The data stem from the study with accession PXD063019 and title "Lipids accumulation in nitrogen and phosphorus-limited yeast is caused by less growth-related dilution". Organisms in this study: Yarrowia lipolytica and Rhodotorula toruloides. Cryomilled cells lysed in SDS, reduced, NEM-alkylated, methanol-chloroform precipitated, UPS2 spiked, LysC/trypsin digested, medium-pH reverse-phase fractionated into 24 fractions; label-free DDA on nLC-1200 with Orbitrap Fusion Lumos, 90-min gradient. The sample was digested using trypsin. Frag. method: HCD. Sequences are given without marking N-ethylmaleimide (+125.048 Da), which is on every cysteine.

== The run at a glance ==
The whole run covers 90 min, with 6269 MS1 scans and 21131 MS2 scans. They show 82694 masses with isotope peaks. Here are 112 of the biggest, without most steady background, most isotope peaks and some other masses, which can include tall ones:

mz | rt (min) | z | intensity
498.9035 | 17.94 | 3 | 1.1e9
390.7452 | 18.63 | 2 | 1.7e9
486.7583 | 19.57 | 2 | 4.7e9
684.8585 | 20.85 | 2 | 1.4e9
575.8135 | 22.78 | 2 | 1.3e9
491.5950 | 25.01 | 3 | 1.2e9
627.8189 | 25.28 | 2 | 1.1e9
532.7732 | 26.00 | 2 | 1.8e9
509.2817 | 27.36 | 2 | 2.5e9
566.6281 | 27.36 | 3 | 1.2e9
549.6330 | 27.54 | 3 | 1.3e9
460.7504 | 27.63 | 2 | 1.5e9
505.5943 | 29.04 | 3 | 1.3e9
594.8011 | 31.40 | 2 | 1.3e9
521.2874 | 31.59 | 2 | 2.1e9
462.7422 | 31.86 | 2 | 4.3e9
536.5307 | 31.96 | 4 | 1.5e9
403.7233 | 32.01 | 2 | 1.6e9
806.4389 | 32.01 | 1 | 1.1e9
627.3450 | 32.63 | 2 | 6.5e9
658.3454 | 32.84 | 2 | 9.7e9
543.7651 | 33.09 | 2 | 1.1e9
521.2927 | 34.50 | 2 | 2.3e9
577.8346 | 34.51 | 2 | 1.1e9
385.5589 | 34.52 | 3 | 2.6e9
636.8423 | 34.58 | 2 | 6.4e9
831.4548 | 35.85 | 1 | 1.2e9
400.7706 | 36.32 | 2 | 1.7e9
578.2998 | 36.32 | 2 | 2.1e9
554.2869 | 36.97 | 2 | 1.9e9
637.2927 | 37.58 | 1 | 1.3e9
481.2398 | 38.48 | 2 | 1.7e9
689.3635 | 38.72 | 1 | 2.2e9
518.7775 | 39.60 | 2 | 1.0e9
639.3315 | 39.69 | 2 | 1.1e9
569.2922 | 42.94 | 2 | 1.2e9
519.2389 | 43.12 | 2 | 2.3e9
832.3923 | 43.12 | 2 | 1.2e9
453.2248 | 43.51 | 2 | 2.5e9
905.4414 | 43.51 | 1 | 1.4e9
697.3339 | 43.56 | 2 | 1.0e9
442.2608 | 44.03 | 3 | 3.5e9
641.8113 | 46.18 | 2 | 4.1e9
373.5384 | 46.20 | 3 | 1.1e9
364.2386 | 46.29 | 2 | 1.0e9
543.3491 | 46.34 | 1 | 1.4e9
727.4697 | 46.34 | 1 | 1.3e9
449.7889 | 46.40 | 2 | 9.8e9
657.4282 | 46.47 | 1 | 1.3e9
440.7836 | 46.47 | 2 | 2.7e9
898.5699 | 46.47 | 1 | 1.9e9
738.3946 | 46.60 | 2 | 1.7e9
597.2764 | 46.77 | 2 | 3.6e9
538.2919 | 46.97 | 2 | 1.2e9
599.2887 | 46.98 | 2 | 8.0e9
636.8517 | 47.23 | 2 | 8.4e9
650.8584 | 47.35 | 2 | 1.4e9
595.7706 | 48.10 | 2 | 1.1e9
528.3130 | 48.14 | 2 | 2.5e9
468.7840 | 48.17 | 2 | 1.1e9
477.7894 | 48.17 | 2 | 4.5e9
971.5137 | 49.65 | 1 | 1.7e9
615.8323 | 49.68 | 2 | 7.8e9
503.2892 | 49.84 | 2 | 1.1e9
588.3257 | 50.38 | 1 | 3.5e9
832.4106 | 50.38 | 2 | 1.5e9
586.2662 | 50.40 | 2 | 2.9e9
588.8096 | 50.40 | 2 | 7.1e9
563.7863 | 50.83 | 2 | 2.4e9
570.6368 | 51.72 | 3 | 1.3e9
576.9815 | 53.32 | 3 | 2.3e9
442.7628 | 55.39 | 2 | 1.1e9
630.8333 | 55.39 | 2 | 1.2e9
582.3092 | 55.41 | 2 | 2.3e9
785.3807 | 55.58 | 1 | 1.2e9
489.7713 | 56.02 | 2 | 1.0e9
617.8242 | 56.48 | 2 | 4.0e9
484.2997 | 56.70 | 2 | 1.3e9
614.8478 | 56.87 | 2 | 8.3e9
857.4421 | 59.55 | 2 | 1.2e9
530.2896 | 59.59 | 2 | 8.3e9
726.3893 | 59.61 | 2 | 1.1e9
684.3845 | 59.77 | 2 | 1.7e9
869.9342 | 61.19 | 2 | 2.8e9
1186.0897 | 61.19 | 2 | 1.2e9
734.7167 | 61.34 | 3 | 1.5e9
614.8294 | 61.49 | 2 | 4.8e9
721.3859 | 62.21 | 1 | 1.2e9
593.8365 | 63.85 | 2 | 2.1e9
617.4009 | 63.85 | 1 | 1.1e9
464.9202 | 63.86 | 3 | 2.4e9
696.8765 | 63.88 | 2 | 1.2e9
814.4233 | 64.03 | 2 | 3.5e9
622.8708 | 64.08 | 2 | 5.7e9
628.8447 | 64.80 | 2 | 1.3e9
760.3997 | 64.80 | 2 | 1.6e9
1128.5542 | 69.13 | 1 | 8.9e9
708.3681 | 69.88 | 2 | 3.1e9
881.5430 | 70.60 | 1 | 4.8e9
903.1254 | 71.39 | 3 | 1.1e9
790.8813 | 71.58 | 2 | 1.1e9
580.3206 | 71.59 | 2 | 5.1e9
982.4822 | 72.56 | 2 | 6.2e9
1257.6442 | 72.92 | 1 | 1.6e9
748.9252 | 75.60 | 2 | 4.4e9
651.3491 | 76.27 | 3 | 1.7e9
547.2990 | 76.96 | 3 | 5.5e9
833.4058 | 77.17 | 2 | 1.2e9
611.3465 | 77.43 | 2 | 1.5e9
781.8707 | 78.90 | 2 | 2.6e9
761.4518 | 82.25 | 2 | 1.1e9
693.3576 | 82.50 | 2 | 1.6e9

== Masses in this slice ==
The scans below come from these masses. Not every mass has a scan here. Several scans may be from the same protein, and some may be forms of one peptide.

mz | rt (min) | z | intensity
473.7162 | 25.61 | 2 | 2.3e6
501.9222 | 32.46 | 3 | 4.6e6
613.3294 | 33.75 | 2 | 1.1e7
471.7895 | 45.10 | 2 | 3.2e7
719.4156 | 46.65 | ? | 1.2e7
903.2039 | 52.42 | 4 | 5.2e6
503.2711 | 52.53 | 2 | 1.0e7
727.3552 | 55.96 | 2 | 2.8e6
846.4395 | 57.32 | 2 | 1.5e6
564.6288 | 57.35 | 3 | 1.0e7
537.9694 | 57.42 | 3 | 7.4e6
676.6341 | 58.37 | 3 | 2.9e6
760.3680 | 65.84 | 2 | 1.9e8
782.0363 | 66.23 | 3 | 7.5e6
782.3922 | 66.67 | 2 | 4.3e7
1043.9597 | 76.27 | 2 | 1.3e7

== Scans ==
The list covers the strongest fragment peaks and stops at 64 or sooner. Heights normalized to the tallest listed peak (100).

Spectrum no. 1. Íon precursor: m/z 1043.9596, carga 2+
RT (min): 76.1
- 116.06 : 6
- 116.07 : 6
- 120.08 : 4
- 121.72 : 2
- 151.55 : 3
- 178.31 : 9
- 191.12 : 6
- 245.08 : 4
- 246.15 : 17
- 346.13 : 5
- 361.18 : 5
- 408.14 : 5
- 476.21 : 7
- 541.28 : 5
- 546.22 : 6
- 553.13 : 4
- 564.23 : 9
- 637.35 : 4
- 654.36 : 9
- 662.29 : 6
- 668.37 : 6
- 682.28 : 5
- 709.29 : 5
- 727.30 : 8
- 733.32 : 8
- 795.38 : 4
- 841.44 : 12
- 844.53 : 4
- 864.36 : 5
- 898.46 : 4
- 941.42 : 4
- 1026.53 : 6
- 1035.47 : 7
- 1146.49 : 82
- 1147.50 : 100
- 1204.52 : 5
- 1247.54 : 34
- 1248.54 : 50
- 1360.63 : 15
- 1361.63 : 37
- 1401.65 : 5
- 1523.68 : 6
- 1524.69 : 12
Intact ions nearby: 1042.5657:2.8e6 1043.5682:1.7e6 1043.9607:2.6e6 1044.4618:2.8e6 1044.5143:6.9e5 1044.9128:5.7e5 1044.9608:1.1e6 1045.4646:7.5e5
Suggested sequence: AFTDEYLTPNAMAWDDAR (confident)
Fragment ions:
246.15: y2 +AR
361.18: y3 +D
476.21: y4 +D
662.29: y5 +W
733.32: y6 +A
864.36: y7 +M
1146.49: y10 +PNA
1247.54: y11 +T
1360.63: y12 +L
1523.68: y13 +Y
564.23: b5
727.30: b6 +Y
941.42: b8 +LT
546.22: b5-H2O
709.29: b6-H2O
191.12: a2
245.08: int(DE)
346.13: int(TDE)
408.14: int(DEY)
120.08: immonium F
1147.50: y10 13C
1248.54: y11 13C
1524.69: y13 13C

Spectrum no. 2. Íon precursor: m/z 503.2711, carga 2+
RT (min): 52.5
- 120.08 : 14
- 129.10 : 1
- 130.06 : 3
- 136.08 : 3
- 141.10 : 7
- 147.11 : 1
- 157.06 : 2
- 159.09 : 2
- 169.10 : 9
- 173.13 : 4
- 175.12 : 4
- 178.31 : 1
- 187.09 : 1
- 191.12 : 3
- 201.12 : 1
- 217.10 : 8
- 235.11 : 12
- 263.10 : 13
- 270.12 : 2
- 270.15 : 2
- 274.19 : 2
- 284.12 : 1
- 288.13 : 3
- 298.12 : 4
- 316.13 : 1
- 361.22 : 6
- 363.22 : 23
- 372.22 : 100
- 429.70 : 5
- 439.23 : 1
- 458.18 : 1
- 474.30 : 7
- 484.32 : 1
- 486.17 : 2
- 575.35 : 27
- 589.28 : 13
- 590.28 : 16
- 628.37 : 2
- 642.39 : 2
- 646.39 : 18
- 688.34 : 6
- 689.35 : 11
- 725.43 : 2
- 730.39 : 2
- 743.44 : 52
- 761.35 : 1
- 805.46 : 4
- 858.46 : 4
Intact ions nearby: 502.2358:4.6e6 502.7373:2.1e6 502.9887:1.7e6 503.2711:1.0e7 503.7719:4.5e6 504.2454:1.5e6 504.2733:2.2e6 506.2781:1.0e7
Suggested sequence: FDPATLSVR (confident)
Fragment ions:
175.12: y1 +R
274.19: y2 +V
361.22: y3 +S
474.30: y4 +L
575.35: y5 +T
646.39: y6 +A
743.44: y7 +P
372.22: y7²⁺
858.46: y8 +D
263.10: b2 +FD
628.37: y6-H2O
725.43: y7-H2O
363.22: y7-H2O²⁺
235.11: a2
141.10: int(PA-CO)
169.10: int(PA)
173.13: int(LS-CO)
201.12: int(LS)
270.15: int(PAT)
284.12: int(DPA)
120.08: immonium F

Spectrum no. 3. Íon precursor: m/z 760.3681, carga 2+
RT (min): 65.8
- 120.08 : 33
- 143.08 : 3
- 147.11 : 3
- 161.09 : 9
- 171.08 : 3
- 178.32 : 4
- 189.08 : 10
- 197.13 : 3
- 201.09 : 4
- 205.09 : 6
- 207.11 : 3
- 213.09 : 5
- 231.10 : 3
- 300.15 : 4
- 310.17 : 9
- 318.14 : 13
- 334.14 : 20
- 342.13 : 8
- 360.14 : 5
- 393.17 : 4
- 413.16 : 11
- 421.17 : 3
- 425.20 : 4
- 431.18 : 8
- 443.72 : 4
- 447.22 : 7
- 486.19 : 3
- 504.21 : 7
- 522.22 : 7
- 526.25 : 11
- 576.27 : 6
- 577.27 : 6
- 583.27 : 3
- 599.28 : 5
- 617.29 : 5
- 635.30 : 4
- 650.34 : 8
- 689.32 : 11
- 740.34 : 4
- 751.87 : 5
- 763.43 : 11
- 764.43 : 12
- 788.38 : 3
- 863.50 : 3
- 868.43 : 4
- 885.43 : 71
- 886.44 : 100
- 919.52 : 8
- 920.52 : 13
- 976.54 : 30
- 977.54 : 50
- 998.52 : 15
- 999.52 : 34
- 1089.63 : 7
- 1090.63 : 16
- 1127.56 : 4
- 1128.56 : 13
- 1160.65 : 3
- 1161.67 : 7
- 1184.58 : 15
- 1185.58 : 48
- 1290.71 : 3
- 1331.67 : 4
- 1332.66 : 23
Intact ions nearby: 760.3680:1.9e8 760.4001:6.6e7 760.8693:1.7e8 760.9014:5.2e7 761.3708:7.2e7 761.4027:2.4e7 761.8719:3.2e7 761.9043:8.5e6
Suggested sequence: TSFGELPVYTDYK (confident)
Fragment ions:
147.11: y1 +K
310.17: y2 +Y
425.20: y3 +D
526.25: y4 +T
689.32: y5 +Y
788.38: y6 +V
885.43: y7 +P
998.52: y8 +L
1127.56: y9 +E
1184.58: y10 +G
1331.67: y11 +F
189.08: b2 +TS
393.17: b4 +FG
522.22: b5 +E
635.30: b6 +L
171.08: b2-H2O
318.14: b3-H2O
504.21: b5-H2O
617.29: b6-H2O
161.09: a2
300.15: int(GEL)
334.14: int(FGE)
421.17: int(SFGE)
447.22: int(FGEL)
576.27: int(PVYTD)
120.08: immonium F
Probable second peptide in the scan: ETEALGGVLSTSLSR (2+, m/z 760.40): b2 231.10, b3 360.14, b4 431.18, y6 650.34, y7 763.43, y9 919.52, y10 976.54, y11 1089.63

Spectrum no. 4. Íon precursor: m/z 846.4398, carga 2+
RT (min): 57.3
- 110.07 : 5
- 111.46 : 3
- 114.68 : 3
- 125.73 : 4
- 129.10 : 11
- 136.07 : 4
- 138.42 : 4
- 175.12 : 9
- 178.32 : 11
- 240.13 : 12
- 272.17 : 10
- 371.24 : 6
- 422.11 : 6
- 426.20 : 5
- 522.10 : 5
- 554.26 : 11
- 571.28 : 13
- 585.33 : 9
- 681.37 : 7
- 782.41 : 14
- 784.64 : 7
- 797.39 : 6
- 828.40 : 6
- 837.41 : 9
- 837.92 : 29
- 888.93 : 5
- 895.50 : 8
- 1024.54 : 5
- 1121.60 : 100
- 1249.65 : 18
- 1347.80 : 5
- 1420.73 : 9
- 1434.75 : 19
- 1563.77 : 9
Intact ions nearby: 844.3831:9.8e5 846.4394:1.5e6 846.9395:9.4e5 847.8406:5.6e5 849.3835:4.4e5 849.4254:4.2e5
Suggested sequence: KEGQQPELTYFVPR (confident)
Fragment ions:
175.12: y1 +R
272.17: y2 +P
371.24: y3 +V
681.37: y5 +YF
782.41: y6 +T
895.50: y7 +L
1024.54: y8 +E
1121.60: y9 +P
1249.65: y10 +Q
1434.75: y12 +GQ
1563.77: y13 +E
571.28: b5
797.39: b7 +PE
240.13: b2-H2O
426.20: b4-NH3
554.26: b5-NH3
837.92: precursor-NH3²⁺
136.07: immonium Y

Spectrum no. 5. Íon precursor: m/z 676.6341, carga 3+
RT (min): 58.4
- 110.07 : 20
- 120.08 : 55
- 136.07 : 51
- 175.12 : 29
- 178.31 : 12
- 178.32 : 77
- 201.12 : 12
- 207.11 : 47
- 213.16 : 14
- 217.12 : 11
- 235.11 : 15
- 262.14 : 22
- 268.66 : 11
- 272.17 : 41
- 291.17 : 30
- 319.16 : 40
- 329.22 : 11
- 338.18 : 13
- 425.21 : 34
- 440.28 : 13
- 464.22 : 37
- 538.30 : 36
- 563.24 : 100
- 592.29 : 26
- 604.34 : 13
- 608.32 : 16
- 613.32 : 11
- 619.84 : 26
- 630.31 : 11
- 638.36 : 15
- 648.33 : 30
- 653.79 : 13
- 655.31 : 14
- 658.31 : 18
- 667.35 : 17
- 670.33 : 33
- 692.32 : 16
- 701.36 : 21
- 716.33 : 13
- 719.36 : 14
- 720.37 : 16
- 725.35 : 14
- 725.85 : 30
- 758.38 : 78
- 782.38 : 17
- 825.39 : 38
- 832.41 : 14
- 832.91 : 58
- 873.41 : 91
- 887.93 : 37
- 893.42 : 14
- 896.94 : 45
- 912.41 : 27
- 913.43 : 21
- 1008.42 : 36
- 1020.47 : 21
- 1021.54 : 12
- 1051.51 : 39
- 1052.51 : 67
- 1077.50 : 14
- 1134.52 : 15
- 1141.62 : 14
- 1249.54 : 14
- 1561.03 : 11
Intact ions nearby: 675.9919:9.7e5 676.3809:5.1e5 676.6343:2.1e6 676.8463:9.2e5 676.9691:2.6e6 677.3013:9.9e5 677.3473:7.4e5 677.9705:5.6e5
Suggested sequence: AHSPAPMSDGGFDGYLSYR (confident)
Fragment ions:
175.12: y1 +R
338.18: y2 +Y
425.21: y3 +S
538.30: y4 +L
701.36: y5 +Y
758.38: y6 +G
873.41: y7 +D
1020.47: y8 +F
1077.50: y9 +G
1134.52: y10 +G
1249.54: y11 +D
464.22: b5
692.32: b7 +PM
1008.42: b11
110.07: immonium H
120.08: immonium F
136.07: immonium Y

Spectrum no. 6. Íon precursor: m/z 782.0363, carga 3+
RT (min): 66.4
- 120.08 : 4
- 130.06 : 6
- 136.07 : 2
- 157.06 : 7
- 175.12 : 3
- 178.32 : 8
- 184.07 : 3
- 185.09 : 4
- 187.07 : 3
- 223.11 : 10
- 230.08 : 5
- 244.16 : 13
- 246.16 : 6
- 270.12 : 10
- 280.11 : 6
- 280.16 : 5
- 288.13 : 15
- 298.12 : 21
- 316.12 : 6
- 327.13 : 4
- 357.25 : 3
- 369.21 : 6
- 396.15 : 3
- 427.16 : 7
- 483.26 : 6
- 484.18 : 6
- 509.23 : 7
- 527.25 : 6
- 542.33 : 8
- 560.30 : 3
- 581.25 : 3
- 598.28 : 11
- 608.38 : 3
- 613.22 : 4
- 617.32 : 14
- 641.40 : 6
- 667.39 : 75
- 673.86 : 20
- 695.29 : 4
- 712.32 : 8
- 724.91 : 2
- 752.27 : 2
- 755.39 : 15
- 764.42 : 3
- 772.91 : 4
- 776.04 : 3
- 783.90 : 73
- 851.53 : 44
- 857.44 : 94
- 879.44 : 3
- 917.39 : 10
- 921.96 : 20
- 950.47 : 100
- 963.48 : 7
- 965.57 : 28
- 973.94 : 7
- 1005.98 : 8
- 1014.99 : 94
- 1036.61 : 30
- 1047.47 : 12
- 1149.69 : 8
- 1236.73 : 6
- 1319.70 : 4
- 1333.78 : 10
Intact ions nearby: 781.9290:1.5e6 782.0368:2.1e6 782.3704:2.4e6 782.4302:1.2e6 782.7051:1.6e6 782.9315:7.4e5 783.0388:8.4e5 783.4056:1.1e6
Suggested sequence: EWEGEFGYINRPSQLYEAR (confident)
Fragment ions:
175.12: y1 +R
246.16: y2 +A
963.48: y8
560.30: y9²⁺ +R
617.32: y10²⁺ +N
673.86: y11²⁺ +I
755.39: y12²⁺ +Y
783.90: y13²⁺ +G
857.44: y14²⁺ +F
921.96: y15²⁺ +E
950.47: y16²⁺ +G
1014.99: y17²⁺ +E
1005.98: y17-H2O²⁺
298.12: b2-H2O
427.16: b3-H2O
484.18: b4-H2O
613.22: b5-H2O
288.13: a2
776.04: precursor-H2O³⁺
185.09: int(PS)
187.07: int(EG)
120.08: immonium F
136.07: immonium Y

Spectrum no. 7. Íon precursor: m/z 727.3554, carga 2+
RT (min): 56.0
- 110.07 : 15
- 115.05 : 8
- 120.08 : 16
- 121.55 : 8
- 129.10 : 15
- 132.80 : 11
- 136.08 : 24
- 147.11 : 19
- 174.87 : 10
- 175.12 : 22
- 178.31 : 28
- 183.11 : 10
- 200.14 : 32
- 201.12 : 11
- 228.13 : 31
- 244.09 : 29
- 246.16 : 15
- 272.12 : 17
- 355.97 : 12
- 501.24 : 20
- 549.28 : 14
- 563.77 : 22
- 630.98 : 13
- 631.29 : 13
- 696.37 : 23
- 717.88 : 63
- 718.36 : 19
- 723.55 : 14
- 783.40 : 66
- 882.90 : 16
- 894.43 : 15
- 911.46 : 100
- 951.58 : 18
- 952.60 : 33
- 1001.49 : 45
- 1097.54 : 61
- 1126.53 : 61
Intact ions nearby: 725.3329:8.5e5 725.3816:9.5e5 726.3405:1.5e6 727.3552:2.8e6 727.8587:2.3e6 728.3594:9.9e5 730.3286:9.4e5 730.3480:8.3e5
Suggested sequence: GGELWQSYSTVAR (confident)
Fragment ions:
175.12: y1 +R
246.16: y2 +A
696.37: y6
783.40: y7 +S
911.46: y8 +Q
1097.54: y9 +W
549.28: y9²⁺
115.05: b2 +GG
244.09: b3 +E
894.43: y8-NH3
183.11: int(TV-H2O)
201.12: int(TV)
136.08: immonium Y

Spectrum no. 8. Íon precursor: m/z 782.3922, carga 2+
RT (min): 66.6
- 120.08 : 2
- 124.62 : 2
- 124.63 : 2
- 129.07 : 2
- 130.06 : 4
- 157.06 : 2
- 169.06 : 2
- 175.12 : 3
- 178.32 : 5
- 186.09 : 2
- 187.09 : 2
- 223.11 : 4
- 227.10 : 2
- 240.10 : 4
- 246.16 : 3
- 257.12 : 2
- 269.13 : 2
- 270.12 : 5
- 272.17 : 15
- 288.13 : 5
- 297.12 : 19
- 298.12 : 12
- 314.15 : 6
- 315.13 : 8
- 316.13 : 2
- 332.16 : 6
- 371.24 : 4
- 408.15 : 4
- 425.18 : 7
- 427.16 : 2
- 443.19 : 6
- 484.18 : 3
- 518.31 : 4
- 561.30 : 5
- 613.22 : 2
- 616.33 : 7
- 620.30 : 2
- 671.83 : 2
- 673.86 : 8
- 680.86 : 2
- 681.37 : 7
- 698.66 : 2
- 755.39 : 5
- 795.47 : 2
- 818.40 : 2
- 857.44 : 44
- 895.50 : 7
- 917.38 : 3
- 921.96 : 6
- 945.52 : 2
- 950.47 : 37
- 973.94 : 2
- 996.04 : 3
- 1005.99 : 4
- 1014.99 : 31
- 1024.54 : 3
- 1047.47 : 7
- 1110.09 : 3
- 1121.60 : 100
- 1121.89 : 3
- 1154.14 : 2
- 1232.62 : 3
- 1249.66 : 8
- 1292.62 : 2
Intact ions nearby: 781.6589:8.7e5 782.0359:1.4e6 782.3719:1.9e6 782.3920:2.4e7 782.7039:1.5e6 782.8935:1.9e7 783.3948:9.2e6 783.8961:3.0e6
Against scan 4, this peptide measures about 128.10 Da lighter. Shared peaks include scan 4's y1, y2, y3, y5, y7, y8, y9 and y10. Shifted by that mass: scan 4's b5 to 443.19 (b4 here).
Suggested sequence: EGQQPELTYFVPR (confident)
Fragment ions:
175.12: y1 +R
272.17: y2 +P
371.24: y3 +V
518.31: y4 +F
681.37: y5 +Y
895.50: y7 +LT
1024.54: y8 +E
1121.60: y9 +P
561.30: y9²⁺
1249.66: y10 +Q
315.13: b3 +EGQ
443.19: b4 +Q
1292.62: b11
1232.62: y10-NH3
616.33: y10-H2O²⁺
169.06: b2-H2O
297.12: b3-H2O
425.18: b4-H2O
186.09: int(GQ)
227.10: int(PE)
257.12: int(QQ)
314.15: int(GQQ)
120.08: immonium F

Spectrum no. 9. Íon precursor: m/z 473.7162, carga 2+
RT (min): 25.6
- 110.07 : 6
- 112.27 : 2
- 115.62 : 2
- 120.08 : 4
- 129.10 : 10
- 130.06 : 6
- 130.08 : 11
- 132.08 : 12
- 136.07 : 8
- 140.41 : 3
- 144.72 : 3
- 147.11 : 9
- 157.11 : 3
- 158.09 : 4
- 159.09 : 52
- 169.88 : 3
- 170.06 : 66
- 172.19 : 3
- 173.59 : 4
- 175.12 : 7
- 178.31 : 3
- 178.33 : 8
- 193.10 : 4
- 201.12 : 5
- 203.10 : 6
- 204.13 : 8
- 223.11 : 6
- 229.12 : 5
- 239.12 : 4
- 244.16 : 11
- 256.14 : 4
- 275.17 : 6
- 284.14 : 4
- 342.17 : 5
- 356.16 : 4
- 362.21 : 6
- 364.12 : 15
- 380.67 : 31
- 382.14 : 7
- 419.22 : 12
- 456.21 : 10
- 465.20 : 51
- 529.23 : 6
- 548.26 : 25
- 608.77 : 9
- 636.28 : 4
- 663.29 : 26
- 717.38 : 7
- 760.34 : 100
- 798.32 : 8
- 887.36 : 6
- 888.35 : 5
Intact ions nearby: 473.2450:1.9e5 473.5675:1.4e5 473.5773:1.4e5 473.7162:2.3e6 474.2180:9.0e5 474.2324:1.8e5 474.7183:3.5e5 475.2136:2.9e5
Suggested sequence: WPDEGSAGK (confident)
Fragment ions:
147.11: y1 +K
204.13: y2 +G
275.17: y3 +A
419.22: y5 +GS
548.26: y6 +E
663.29: y7 +D
760.34: y8 +P
380.67: y8²⁺
284.14: b2 +WP
129.10: y1-H2O
130.08: y1-NH3
256.14: a2
465.20: precursor-NH3²⁺
159.09: immonium W

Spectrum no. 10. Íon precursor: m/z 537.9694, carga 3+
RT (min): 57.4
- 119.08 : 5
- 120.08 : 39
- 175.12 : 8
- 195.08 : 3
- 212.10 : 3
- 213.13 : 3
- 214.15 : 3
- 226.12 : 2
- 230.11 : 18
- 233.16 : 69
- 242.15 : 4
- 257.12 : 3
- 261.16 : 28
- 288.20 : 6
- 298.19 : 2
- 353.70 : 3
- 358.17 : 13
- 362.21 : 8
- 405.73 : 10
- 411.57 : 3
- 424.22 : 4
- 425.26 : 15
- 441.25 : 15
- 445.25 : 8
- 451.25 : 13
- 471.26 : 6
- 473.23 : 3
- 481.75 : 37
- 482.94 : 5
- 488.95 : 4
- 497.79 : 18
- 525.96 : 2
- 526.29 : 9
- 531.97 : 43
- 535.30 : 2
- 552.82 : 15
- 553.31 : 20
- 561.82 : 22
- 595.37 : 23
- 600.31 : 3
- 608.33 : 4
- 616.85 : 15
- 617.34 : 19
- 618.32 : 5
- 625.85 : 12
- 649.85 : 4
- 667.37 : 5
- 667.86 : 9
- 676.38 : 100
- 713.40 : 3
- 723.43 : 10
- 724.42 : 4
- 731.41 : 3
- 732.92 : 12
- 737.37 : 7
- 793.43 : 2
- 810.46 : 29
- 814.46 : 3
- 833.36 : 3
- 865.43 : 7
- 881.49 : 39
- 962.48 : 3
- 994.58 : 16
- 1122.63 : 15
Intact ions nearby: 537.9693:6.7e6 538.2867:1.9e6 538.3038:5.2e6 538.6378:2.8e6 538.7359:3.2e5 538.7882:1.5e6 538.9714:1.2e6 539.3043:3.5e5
Suggested sequence: FLTQQIASQGIHIR (confident)
Fragment ions:
175.12: y1 +R
288.20: y2 +I
425.26: y3 +H
213.13: y3²⁺
595.37: y5 +GI
298.19: y5²⁺
723.43: y6 +Q
810.46: y7 +S
405.73: y7²⁺
881.49: y8 +A
441.25: y8²⁺
994.58: y9 +I
497.79: y9²⁺
1122.63: y10 +Q
561.82: y10²⁺
625.85: y11²⁺ +Q
676.38: y12²⁺ +T
451.25: y12³⁺
732.92: y13²⁺ +L
488.95: y13³⁺
261.16: b2 +FL
362.21: b3 +T
618.32: b5 +QQ
731.41: b6 +I
353.70: y6-NH3²⁺
793.43: y7-NH3
552.82: y10-H2O²⁺
553.31: y10-NH3²⁺
616.85: y11-H2O²⁺
617.34: y11-NH3²⁺
667.37: y12-H2O²⁺
667.86: y12-NH3²⁺
600.31: b5-H2O
713.40: b6-H2O
233.16: a2
531.97: precursor-H2O³⁺
212.10: int(TQ-H2O)
214.15: int(QI-CO)
230.11: int(TQ)
242.15: int(QI)
257.12: int(QQ)
358.17: int(TQQ)
471.26: int(LTQQ)
120.08: immonium F

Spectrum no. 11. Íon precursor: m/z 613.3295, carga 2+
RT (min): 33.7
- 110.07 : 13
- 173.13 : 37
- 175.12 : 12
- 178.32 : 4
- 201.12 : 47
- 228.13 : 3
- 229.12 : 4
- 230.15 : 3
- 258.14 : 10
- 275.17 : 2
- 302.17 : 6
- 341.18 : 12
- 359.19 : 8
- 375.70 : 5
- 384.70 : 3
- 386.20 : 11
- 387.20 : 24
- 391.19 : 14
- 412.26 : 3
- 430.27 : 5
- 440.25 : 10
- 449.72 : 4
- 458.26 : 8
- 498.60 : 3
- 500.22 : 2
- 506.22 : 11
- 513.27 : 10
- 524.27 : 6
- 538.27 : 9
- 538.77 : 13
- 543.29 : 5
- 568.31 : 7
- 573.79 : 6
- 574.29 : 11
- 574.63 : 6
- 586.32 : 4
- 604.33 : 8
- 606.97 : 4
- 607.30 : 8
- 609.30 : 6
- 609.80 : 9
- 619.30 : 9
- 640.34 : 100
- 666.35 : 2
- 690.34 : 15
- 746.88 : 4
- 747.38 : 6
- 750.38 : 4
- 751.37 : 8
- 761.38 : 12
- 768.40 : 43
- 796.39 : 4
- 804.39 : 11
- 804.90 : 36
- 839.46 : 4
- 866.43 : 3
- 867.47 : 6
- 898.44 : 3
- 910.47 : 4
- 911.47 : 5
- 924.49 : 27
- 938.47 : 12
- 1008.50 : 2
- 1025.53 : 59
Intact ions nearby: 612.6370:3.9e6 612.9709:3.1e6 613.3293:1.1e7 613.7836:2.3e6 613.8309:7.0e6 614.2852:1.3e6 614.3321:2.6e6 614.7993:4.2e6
Suggested sequence: TVTGVQPGVPDR (confident)
Fragment ions:
175.12: y1 +R
387.20: y3 +PD
543.29: y5 +GV
640.34: y6 +P
768.40: y7 +Q
384.70: y7²⁺
867.47: y8 +V
924.49: y9 +G
1025.53: y10 +T
513.27: y10²⁺
201.12: b2 +TV
302.17: b3 +T
359.19: b4 +G
458.26: b5 +V
586.32: b6 +Q
839.46: b9 +PGV
750.38: y7-H2O
751.37: y7-NH3
375.70: y7-H2O²⁺
341.18: b4-H2O
440.25: b5-H2O
568.31: b6-H2O
173.13: a2
430.27: a5
604.33: precursor-H2O²⁺
228.13: int(VQ)
258.14: int(VTG)
386.20: int(TGVQ)

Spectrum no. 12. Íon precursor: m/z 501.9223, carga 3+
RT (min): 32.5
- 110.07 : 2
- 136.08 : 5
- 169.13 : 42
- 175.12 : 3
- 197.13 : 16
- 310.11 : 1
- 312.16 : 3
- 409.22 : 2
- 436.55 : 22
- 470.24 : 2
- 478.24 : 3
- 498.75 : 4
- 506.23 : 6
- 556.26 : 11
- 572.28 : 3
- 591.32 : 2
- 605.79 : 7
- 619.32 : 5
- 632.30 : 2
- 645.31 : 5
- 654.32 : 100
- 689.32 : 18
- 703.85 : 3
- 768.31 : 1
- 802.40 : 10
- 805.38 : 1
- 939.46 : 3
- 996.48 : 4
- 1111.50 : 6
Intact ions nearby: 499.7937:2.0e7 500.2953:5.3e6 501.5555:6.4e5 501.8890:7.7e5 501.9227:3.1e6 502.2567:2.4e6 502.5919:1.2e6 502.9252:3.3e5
Suggested sequence: PVPVDGHLGEAQER (confident)
Fragment ions:
175.12: y1 +R
632.30: y5
689.32: y6 +G
802.40: y7 +L
939.46: y8 +H
470.24: y8²⁺
996.48: y9 +G
498.75: y9²⁺
1111.50: y10 +D
556.26: y10²⁺
605.79: y11²⁺ +V
654.32: y12²⁺ +P
436.55: y12³⁺
703.85: y13²⁺ +V
197.13: b2 +PV
645.31: y12-H2O²⁺
169.13: a2
310.11: int(DGH)
312.16: int(PVD)
506.23: int(PVDGH)
619.32: int(PVDGHL)
110.07: immonium H

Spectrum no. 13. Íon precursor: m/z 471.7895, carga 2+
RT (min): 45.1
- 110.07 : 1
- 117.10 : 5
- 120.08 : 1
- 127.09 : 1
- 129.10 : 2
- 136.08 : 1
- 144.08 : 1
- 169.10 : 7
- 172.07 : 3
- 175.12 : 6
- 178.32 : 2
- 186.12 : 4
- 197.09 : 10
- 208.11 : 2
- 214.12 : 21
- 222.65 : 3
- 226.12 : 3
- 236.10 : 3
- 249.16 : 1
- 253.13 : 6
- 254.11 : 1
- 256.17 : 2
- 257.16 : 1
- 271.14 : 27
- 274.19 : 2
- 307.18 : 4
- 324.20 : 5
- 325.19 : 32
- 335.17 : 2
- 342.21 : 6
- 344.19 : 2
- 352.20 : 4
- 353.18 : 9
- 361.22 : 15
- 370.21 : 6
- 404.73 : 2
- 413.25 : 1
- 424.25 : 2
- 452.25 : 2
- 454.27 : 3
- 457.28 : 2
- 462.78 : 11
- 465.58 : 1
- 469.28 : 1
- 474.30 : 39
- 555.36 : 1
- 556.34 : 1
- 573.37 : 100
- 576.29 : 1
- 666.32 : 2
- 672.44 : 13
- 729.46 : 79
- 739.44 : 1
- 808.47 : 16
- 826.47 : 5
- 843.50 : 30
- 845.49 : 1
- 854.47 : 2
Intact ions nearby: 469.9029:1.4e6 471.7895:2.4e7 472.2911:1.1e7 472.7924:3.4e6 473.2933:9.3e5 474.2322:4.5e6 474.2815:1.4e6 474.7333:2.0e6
Suggested sequence: VNGVVLSVR (confident)
Fragment ions:
175.12: y1 +R
274.19: y2 +V
361.22: y3 +S
474.30: y4 +L
573.37: y5 +V
672.44: y6 +V
729.46: y7 +G
843.50: y8 +N
214.12: b2 +VN
271.14: b3 +G
370.21: b4 +V
469.28: b5 +V
257.16: y2-NH3
344.19: y3-NH3
457.28: y4-NH3
555.36: y5-H2O
556.34: y5-NH3
826.47: y8-NH3
413.25: y8-H2O²⁺
197.09: b2-NH3
253.13: b3-H2O
254.11: b3-NH3
352.20: b4-H2O
353.18: b4-NH3
452.25: b5-NH3
186.12: a2
342.21: a4
462.78: precursor-H2O²⁺
144.08: int(NG-CO)
172.07: int(NG)
256.17: int(GVV)

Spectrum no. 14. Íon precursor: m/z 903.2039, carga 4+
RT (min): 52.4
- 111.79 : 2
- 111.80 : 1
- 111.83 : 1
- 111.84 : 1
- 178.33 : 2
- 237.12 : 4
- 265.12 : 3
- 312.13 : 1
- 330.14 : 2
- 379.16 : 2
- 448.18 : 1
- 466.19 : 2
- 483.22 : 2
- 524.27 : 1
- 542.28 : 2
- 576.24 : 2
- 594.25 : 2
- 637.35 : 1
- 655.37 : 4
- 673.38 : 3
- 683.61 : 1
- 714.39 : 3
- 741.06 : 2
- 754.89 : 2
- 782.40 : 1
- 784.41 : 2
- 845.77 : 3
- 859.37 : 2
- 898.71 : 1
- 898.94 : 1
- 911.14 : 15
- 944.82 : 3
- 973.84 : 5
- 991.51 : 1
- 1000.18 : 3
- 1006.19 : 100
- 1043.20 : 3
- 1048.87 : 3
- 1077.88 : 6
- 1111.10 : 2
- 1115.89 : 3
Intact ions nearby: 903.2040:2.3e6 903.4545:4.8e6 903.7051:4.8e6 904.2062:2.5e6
Suggested sequence: TYNSQPSTPVAQDNTPLRPDVQQLASGRPASSAR (fairly confident)
Fragment ions:
714.39: y14²⁺
1111.10: y21²⁺
741.06: y21³⁺
845.77: y24³⁺ +AQD
911.14: y26³⁺ +PV
944.82: y27³⁺ +T
973.84: y28³⁺ +S
1006.19: y29³⁺ +P
1048.87: y30³⁺ +Q
1077.88: y31³⁺ +S
1115.89: y32³⁺ +N
265.12: b2 +TY
379.16: b3 +N
466.19: b4 +S
594.25: b5 +Q
784.41: y8-NH3
448.18: b4-H2O
576.24: b5-H2O
237.12: a2
898.94: precursor-NH3⁴⁺
312.13: int(NSQ-H2O)
330.14: int(NSQ)

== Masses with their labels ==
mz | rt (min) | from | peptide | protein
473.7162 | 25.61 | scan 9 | WPDEGSAGK | V-type proton ATPase subunit a (A0A2T0A6V0)
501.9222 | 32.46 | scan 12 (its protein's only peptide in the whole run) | PVPVDGHLGEAQER | TLC domain-domain containing protein (A0A2S9ZVY8) (rests on one peptide)
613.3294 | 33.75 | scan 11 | TVTGVQPGVPDR | RHTO0S07e05600g1_1 (A0A061AZE2)
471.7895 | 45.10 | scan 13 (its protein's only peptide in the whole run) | VNGVVLSVR | RHTO0S01e14708g1_1 (A0A061ALB3) (rests on one peptide)
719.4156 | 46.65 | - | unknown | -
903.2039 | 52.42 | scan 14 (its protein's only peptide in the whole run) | TYNSQPSTPVAQDNTPLRPDVQQLASGRPASSAR | FGENESH: predicted gene_2.432 protein (A0A0K3C9S6) (rests on one peptide)
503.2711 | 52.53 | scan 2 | FDPATLSVR | RHTO0S07e05600g1_1 (A0A061AZE2)
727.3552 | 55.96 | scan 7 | GGELWQSYSTVAR | RHTO0S07e05600g1_1 (A0A061AZE2)
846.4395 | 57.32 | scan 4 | KEGQQPELTYFVPR | Large ribosomal subunit protein mL49 (A0A0K3CAB0)
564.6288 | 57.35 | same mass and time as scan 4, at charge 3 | KEGQQPELTYFVPR | Large ribosomal subunit protein mL49 (A0A0K3CAB0)
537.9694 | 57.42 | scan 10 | FLTQQIASQGIHIR | V-type proton ATPase subunit a (A0A2T0A6V0)
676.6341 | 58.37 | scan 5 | AHSPAPMSDGGFDGYLSYR | RHTO0S07e05600g1_1 (A0A061AZE2)
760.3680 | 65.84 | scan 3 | TSFGELPVYTDYK | Large ribosomal subunit protein mL49 (A0A0K3CAB0)
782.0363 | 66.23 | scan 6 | EWEGEFGYINRPSQLYEAR | Tryptophan synthase (A0A0K3C7V9)
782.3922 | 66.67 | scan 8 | EGQQPELTYFVPR | Large ribosomal subunit protein mL49 (A0A0K3CAB0)
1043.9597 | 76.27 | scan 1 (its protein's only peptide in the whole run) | AFTDEYLTPNAMAWDDAR | Acyl-CoA dehydrogenase/oxidase, N-terminal and middle domain-containing protein (A0A2T0AF97) (rests on one peptide)

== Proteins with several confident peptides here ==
- Scans 2, 5, 7 and 11: 4 peptides of RHTO0S07e05600g1_1 (RHTO0S_07e05600g, A0A061AZE2). These scans cover residues 192-210, 647-659, 735-746 and 883-891 of its 1140 residues.
- Scans 3, 4 and 8: 3 peptides of Large ribosomal subunit protein mL49 (FGENESH: predicted gene_5.100, A0A0K3CAB0). These scans cover residues 69-95 of its 156 residues.
- Scans 9 and 10: 2 peptides of V-type proton ATPase subunit a (AAT19DRAFT_15309, A0A2T0A6V0). These scans cover residues 75-88 and 525-533 of its 868 residues.